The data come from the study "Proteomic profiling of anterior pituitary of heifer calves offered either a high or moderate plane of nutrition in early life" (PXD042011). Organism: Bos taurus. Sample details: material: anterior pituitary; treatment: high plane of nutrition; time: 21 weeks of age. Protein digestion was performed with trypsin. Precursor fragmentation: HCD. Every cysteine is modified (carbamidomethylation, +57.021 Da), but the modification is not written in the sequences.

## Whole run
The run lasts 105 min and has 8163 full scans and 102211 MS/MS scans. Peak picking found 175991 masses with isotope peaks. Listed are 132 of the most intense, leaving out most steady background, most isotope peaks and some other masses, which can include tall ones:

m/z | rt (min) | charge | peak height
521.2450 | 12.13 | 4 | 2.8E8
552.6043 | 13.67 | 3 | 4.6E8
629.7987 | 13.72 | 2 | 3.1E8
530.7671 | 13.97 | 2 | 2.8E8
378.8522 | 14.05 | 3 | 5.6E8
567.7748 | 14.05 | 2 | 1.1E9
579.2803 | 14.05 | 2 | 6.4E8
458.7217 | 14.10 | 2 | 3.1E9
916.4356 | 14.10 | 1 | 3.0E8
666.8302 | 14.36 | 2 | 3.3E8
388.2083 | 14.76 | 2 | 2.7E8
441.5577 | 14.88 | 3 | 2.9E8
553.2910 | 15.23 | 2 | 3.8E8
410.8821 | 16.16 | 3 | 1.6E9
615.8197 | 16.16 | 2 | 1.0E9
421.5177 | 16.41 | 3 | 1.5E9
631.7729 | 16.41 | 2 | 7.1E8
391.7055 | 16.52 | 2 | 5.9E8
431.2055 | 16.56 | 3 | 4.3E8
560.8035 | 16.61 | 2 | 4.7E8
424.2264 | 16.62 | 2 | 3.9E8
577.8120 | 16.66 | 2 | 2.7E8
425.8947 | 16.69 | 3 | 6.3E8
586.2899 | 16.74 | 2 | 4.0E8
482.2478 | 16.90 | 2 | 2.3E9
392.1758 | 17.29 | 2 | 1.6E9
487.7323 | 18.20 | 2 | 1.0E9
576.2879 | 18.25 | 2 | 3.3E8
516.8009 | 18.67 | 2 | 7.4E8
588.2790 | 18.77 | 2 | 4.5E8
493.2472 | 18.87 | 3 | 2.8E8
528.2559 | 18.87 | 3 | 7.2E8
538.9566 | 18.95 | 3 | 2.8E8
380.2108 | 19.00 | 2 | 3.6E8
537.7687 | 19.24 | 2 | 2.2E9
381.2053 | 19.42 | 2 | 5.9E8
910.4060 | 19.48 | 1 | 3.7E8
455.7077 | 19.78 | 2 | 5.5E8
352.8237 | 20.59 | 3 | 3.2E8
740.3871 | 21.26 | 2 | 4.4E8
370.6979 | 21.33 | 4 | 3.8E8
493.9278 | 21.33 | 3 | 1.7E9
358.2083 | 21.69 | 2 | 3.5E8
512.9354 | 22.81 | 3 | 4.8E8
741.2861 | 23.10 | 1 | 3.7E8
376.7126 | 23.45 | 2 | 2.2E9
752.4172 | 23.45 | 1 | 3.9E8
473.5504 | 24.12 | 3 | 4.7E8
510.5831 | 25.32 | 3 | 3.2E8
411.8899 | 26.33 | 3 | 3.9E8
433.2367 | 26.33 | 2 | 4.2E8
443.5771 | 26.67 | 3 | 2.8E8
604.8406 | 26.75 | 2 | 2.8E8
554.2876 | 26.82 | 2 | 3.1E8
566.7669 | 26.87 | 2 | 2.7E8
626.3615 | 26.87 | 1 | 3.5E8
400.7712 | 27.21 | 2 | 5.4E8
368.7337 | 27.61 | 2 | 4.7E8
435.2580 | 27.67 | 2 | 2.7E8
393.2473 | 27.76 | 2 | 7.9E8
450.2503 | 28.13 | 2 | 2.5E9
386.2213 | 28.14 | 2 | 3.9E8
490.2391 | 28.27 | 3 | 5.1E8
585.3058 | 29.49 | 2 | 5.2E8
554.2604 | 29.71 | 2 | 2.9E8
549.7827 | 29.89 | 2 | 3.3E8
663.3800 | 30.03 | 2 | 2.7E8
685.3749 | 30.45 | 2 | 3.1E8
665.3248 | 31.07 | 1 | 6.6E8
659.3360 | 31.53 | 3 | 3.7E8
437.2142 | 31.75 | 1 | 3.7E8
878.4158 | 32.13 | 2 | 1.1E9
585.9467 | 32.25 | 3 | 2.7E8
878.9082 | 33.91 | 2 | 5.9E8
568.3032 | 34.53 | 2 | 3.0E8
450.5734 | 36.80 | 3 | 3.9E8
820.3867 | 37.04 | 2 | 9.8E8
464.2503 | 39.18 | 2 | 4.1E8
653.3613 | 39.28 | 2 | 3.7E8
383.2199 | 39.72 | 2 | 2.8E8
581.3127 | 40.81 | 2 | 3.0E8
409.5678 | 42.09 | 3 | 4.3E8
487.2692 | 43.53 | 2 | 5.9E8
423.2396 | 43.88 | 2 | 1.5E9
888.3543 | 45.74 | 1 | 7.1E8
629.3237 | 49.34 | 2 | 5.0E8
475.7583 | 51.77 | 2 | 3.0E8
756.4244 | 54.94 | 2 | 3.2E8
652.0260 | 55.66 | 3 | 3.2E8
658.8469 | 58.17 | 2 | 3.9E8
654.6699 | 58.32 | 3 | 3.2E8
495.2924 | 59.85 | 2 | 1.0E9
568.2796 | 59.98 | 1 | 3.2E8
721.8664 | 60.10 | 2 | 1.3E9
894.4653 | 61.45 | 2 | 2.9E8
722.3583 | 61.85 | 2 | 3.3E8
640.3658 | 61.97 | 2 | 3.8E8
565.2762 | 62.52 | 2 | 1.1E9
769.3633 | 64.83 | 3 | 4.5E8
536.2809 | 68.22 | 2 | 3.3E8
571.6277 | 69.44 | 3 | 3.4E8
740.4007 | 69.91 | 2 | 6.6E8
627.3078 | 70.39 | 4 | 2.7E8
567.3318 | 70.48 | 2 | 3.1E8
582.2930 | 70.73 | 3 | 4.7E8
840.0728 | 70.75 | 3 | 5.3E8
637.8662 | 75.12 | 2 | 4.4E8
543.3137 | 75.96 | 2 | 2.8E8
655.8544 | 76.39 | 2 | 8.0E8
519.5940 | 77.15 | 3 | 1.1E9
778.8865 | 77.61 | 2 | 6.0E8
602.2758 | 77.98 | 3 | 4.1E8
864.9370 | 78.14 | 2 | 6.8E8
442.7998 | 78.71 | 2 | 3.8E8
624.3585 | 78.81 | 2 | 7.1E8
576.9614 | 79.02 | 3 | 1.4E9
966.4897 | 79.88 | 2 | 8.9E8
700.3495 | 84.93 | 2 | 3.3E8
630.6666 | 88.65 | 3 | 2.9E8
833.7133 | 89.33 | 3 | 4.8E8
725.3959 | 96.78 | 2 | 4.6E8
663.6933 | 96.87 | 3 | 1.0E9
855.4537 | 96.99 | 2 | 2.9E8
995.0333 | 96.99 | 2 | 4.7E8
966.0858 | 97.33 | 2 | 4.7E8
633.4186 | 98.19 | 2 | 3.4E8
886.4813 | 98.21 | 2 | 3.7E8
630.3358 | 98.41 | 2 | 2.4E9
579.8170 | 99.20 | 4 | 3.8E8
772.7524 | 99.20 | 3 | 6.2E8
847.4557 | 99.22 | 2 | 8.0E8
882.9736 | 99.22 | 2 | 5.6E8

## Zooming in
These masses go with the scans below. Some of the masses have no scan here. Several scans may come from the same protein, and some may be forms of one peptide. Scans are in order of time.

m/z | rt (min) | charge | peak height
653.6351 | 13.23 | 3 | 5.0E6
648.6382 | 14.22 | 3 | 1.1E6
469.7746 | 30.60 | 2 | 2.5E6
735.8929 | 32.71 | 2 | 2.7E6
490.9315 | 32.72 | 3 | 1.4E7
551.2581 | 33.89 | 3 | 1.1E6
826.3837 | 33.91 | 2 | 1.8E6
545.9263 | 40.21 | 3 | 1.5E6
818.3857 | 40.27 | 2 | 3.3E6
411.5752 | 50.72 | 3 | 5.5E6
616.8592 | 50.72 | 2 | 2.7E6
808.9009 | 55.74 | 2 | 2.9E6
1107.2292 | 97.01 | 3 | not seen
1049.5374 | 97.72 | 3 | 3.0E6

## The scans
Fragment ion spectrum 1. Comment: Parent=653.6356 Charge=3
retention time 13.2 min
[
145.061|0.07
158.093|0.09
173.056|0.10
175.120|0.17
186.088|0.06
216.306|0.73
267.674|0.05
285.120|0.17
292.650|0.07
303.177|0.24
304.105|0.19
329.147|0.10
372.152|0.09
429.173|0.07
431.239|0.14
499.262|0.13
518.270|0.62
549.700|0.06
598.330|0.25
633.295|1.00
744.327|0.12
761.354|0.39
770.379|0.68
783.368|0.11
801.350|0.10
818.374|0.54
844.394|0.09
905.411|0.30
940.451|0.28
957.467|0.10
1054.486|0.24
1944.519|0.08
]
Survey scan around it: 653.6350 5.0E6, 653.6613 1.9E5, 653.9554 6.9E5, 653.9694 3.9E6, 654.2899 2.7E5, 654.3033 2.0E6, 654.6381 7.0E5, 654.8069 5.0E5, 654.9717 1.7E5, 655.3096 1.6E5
Annotated peaks: 175.12 (y(1)); 303.18 (y(2)); 431.24 (y(3)); 518.27 (y(4)); 633.30 (y(5)); 761.35 (y(6)); 818.37 (y(7)); 905.41 (y(8)); 844.39 (y(16)(2+)); 173.06 (b(2)); 329.15 (b(4)); 598.33 (b(6)); 770.38 (b(8)); 940.45 (b(10)); 1054.49 (b(11)); 158.09 (y(1)-NH3); 744.33 (y(6)-NH3); 801.35 (y(7)-NH3); 145.06 (a(2)); 186.09 (int(GQ)); 285.12 (int(P[Oxidation]GN)); 372.15 (int(P[Oxidation]GNS)); 429.17 (int(P[Oxidation]GNSG))
Top candidate: GDVGIRGDP[Oxidation]GNSGQDSQQR
Estimated confidence: 0.75
Source protein: Collagen type VI alpha 3 chain (COL6A3, A0AAA9TAB4), if the peptide is right

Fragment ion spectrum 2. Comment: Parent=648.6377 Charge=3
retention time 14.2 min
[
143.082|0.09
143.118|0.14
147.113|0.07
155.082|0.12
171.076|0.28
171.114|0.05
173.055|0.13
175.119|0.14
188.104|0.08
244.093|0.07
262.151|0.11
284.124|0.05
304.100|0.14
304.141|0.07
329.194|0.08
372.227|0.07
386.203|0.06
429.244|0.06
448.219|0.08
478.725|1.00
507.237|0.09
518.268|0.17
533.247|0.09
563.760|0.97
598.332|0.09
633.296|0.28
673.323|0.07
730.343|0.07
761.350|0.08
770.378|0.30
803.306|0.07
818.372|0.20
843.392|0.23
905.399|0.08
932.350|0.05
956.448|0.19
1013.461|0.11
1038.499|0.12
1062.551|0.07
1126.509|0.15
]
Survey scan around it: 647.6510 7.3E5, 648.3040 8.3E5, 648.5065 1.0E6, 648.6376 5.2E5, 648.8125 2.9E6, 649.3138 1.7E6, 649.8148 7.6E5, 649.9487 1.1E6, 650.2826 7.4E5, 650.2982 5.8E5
Annotated peaks: 175.12 (y(1)); 518.27 (y(4)); 633.30 (y(5)); 761.35 (y(6)); 818.37 (y(7)); 905.40 (y(8)); 173.06 (b(2)); 598.33 (b(6)); 770.38 (b(8)); 1038.50 (b(11))
Top candidate: GDVGIRGDPGNSGQDSQQR isolated at M+1
Estimated confidence: 0.99
Source protein: Collagen type VI alpha 3 chain (COL6A3, A0AAA9TAB4)

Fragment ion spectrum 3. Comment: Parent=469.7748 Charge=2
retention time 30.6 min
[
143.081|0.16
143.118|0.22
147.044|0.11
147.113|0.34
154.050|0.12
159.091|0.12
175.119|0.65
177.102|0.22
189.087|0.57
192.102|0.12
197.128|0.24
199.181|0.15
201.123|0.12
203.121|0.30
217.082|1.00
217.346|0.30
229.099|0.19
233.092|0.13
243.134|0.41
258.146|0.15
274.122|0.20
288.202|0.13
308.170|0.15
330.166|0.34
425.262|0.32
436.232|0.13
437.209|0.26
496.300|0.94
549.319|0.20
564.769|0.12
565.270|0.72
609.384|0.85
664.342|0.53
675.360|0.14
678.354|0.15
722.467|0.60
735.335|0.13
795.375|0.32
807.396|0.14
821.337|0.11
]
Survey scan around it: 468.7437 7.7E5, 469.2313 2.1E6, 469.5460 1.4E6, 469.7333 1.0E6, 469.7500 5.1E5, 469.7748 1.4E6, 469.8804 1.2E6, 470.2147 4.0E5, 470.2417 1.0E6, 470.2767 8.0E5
Annotated peaks: 175.12 (y(1)); 288.20 (y(2)); 425.26 (y(3)); 496.30 (y(4)); 609.38 (y(5)); 722.47 (y(6)); 217.08 (b(2)); 330.17 (b(3)); 189.09 (a(2)); 243.13 (int(EL))
Top candidate: SELLAHLR
Estimated confidence: 0.99
Source protein: Collagen type VI alpha 3 chain (COL6A3, A0AAA9TAB4)

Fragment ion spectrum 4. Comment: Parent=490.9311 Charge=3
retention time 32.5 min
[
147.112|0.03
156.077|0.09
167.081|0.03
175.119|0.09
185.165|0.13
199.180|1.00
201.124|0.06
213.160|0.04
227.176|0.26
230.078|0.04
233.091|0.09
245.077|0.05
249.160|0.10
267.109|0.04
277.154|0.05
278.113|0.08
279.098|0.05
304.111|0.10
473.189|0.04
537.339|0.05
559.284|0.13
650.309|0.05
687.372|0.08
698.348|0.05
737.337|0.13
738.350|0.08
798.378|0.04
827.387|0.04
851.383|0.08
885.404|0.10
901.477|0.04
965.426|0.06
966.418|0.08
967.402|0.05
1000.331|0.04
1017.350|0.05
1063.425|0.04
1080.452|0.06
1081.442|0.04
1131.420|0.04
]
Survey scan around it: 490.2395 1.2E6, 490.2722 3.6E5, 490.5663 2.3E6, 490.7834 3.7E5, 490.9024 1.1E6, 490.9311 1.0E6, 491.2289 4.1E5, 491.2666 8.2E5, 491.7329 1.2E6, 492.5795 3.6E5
Annotated peaks: 175.12 (y(1)); 559.28 (y(5)); 901.48 (y(8)); 213.16 (b(2)); 185.17 (a(2))
Top candidate: VIDELDVKPEGTR
Estimated confidence: 0.90
Source protein: Collagen type VI alpha 3 chain (COL6A3, A0AAA9TAB4)

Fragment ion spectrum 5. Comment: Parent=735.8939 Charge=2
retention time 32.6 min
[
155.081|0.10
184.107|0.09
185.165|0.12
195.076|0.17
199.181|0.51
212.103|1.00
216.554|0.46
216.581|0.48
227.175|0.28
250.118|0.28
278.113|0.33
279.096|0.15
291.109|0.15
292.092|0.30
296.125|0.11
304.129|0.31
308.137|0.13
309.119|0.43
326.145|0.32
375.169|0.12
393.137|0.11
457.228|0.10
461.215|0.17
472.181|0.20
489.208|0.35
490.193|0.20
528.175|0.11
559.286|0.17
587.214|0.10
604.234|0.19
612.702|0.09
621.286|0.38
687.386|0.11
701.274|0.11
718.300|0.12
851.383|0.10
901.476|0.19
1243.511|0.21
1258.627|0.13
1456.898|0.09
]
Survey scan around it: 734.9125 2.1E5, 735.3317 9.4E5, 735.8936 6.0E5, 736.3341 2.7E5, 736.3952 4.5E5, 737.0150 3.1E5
Annotated peaks: 559.29 (y(5)); 687.39 (y(6)); 901.48 (y(8)); 1258.63 (y(11)); 457.23 (b(4)); 185.17 (a(2))
Top candidate: VIDELDVKPEGTR
Estimated confidence: 0.90
Source protein: Collagen type VI alpha 3 chain (COL6A3, A0AAA9TAB4)

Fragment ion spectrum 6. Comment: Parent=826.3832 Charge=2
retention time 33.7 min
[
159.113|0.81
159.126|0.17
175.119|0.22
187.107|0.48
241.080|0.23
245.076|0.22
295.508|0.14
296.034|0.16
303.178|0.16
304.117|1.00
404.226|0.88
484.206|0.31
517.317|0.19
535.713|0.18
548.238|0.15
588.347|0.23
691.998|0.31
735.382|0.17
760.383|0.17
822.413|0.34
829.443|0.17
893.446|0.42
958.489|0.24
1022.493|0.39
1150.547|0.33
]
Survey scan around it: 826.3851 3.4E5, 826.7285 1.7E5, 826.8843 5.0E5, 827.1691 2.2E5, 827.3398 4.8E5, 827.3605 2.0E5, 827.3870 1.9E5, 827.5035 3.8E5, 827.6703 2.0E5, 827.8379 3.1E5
Annotated peaks: 175.12 (y(1)); 303.18 (y(2)); 404.23 (y(3)); 588.35 (y(5)); 735.38 (y(6)); 822.41 (y(7)); 893.45 (y(8)); 1022.49 (y(9)); 1150.55 (y(10)); 187.11 (b(2)); 958.49 (y(9)-CH4SO); 484.21 (b(5)-H2O); 159.11 (a(2)); 245.08 (int(ED))
Top candidate: SVEDAQEASM[Oxidation]ALTQR
Estimated confidence: 0.99
Source protein: Collagen type VI alpha 3 chain (COL6A3, A0AAA9TAB4)

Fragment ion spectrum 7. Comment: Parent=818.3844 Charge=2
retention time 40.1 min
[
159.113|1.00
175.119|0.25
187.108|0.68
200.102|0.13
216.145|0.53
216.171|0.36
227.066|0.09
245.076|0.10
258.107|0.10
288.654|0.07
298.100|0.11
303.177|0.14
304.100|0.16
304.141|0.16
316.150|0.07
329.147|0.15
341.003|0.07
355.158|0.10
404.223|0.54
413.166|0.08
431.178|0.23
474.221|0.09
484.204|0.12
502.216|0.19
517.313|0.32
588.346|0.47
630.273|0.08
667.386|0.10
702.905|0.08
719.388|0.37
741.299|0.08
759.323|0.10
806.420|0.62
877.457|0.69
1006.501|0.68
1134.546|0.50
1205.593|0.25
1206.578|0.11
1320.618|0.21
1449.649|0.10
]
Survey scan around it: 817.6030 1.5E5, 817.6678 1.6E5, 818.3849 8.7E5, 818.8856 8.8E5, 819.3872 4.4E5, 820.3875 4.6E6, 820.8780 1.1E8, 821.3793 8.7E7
Relative to scan 6, the neutral mass is about 16.00 Da lighter. Shared peaks include that scan's b(2), y(1), y(2), y(3) and y(5). Moved by the same mass: scan 6's y(6) to 719.39, y(7) to 806.42, y(8) to 877.46, y(9) to 1006.50, y(10) to 1134.55.
Annotated peaks: 175.12 (y(1)); 303.18 (y(2)); 404.22 (y(3)); 517.31 (y(4)); 588.35 (y(5)); 719.39 (y(6)); 806.42 (y(7)); 877.46 (y(8)); 1006.50 (y(9)); 1134.55 (y(10)); 1205.59 (y(11)); 1320.62 (y(12)); 1449.65 (y(13)); 187.11 (b(2)); 316.15 (b(3)); 431.18 (b(4)); 502.22 (b(5)); 630.27 (b(6)); 759.32 (b(7)); 413.17 (b(4)-H2O); 484.20 (b(5)-H2O); 741.30 (b(7)-H2O); 159.11 (a(2)); 474.22 (a(5)); 200.10 (int(AQ)); 227.07 (int(ED-H2O)); 245.08 (int(ED)); 258.11 (int(QE)); 329.15 (int(AQE))
Top candidate: SVEDAQEASMALTQR
Estimated confidence: 0.99
Source protein: Collagen type VI alpha 3 chain (COL6A3, A0AAA9TAB4)

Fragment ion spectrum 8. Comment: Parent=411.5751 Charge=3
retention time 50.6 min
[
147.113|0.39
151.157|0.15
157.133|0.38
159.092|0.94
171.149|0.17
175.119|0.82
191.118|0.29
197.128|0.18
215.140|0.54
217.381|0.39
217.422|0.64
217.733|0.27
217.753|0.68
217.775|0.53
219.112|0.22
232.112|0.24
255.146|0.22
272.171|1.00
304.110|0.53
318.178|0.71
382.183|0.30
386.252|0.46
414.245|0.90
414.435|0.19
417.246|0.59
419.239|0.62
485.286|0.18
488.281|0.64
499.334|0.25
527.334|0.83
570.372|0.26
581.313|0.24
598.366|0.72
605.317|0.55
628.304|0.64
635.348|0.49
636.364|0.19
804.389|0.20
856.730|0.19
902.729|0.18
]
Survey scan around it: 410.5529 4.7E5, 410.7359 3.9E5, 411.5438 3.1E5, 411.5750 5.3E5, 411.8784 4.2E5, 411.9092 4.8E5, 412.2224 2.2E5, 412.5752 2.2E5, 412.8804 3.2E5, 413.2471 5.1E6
Annotated peaks: 147.11 (y(1)); 318.18 (y(3)); 417.25 (y(4)); 488.28 (y(5)); 635.35 (y(6)); 414.25 (b(4)); 527.33 (b(5)); 598.37 (b(6)); 386.25 (a(4)); 499.33 (a(5)); 570.37 (a(6))
Top candidate: RSGILAFAVGNK
Estimated confidence: 0.99
Source protein: Collagen type VI alpha 3 chain (COL6A3, A0AAA9TAB4)

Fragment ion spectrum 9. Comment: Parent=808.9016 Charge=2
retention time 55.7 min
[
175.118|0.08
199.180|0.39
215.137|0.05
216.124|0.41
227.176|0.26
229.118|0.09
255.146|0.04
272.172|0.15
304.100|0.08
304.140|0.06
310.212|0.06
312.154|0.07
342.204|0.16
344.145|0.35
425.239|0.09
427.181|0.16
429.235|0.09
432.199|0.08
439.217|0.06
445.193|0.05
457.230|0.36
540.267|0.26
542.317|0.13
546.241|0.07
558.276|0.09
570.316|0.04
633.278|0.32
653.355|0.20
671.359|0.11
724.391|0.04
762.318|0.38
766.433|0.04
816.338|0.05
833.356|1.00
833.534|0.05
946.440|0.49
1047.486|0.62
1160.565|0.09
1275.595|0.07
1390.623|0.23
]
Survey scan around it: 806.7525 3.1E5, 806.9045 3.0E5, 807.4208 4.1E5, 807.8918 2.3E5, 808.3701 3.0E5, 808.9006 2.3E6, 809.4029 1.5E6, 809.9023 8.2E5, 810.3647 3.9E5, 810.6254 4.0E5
Annotated peaks: 175.12 (y(1)); 272.17 (y(2)); 432.20 (y(3)); 546.24 (y(4)); 633.28 (y(5)); 762.32 (y(6)); 833.36 (y(7)); 946.44 (y(8)); 1047.49 (y(9)); 1160.57 (y(10)); 1275.60 (y(11)); 1390.62 (y(12)); 227.18 (b(2)); 342.20 (b(3)); 457.23 (b(4)); 570.32 (b(5)); 671.36 (b(6)); 255.15 (y(2)-NH3); 816.34 (y(7)-NH3); 439.22 (b(4)-H2O); 653.36 (b(6)-H2O); 766.43 (b(7)-H2O); 199.18 (a(2)); 429.24 (a(4)); 542.32 (a(5)); 215.14 (int(LT)); 229.12 (int(LD)); 344.15 (int(LDD)); 445.19 (int(DDLT))
Top candidate: ILDDLTIAESNCPR
Estimated confidence: 0.99
Source protein: Collagen type VI alpha 3 chain (COL6A3, A0AAA9TAB4)

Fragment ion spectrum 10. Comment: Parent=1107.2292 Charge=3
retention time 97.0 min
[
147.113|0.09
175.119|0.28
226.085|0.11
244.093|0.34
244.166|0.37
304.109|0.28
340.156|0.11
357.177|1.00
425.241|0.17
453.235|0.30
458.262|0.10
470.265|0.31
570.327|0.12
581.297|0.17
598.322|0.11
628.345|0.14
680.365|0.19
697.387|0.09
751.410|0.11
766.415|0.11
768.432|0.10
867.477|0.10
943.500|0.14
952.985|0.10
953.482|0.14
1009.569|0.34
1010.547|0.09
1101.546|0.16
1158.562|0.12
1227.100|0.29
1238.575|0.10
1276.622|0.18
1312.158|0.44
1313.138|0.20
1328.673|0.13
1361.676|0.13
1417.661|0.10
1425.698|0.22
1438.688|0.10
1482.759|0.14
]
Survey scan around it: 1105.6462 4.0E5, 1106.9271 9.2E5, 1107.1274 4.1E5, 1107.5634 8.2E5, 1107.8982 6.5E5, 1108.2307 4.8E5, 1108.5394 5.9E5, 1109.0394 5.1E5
Annotated peaks: 175.12 (y(1)); 751.41 (y(6)); 952.99 (y(15)(2+)); 1227.10 (y(20)(2+)); 1276.62 (y(21)(2+)); 1312.16 (y(22)(2+)); 1361.68 (y(23)(2+)); 1425.70 (y(24)(2+)); 244.09 (b(2)); 357.18 (b(3)); 470.27 (b(4)); 598.32 (b(5)); 697.39 (b(6)); 768.43 (b(7)); 867.48 (b(8)); 1158.56 (y(9)-NH3); 226.09 (b(2)-H2O); 340.16 (b(3)-NH3); 453.24 (b(4)-NH3); 581.30 (b(5)-NH3); 680.37 (b(6)-NH3); 570.33 (a(5)); 1101.55 (precursor-NH3(3+)); 953.48 (y(15)(2+) M+1)
Top candidate: QDLIQVAVAQYADTVRPEFYFNTYPSKR
Estimated confidence: 0.90
Source protein: Collagen type VI alpha 3 chain (COL6A3, A0AAA9TAB4)

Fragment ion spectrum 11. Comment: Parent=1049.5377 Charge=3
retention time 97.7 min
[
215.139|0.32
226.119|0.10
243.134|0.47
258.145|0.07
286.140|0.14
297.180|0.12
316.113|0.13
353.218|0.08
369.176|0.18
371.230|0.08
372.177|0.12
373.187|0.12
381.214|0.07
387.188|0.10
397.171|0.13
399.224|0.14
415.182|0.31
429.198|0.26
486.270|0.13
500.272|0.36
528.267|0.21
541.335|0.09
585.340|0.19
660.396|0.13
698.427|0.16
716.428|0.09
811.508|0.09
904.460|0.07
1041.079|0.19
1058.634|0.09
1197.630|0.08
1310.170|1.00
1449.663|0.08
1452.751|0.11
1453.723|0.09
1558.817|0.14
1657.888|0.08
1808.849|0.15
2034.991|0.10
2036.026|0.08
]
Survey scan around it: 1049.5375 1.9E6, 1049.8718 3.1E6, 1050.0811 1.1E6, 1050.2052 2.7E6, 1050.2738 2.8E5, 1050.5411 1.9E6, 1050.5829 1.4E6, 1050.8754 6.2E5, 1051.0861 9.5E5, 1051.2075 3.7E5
Annotated peaks: 660.40 (y(6)); 904.46 (y(8)); 1449.66 (y(13)); 1808.85 (y(17)); 2034.99 (y(19)); 1197.63 (y(22)(2+)); 1310.17 (y(24)(2+)); 1452.75 (y(27)(2+)); 243.13 (b(2)); 372.18 (b(3)); 429.20 (b(4)); 528.27 (b(5)); 371.23 (y(3)-H2O); 215.14 (a(2)); 500.27 (a(5)); 226.12 (int(PQ)); 286.14 (int(EGV)); 316.11 (int(EEG)); 373.19 (int(PQF)); 387.19 (int(DSAI)); 415.18 (int(EEGV)); 486.27 (int(PQFL)); 585.34 (int(PQFLV)); 698.43 (int(PQFLVL))
Top candidate: IEEGVPQFLVLISSGKSDDEVEDSAIELK
Estimated confidence: 0.90
Source protein: Collagen type VI alpha 3 chain (COL6A3, A0AAA9TAB4)

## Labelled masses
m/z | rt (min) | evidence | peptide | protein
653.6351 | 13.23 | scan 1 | GDVGIRGDP[Oxidation]GNSGQDSQQR (uncertain) | COL6A3, if the peptide is right
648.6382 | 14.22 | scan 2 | GDVGIRGDPGNSGQDSQQR isolated at M+1 | COL6A3
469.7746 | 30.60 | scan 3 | SELLAHLR | COL6A3
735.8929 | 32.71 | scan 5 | VIDELDVKPEGTR | COL6A3
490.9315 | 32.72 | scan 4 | VIDELDVKPEGTR | COL6A3
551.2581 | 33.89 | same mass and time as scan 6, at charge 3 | SVEDAQEASM[Oxidation]ALTQR | COL6A3
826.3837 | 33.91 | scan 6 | SVEDAQEASM[Oxidation]ALTQR | COL6A3
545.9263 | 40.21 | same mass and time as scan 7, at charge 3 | SVEDAQEASMALTQR | COL6A3
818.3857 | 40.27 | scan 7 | SVEDAQEASMALTQR | COL6A3
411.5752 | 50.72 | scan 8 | RSGILAFAVGNK | COL6A3
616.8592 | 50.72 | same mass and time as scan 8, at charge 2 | RSGILAFAVGNK | COL6A3
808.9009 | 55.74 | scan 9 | ILDDLTIAESNCPR | COL6A3
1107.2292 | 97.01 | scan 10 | QDLIQVAVAQYADTVRPEFYFNTYPSKR | COL6A3
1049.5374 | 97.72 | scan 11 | IEEGVPQFLVLISSGKSDDEVEDSAIELK | COL6A3

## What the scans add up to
- Scans 2, 3, 4, 5, 6, 7, 8, 9, 10 and 11: 8 peptides of Collagen type VI alpha 3 chain (COL6A3, A0AAA9TAB4). These scans cover residues 308-335, 403-414, 529-536, 691-703, 1161-1189, 1584-1598, 1978-1996 and 2257-2270 of its 3061 residues. Scan 1 may belong here too.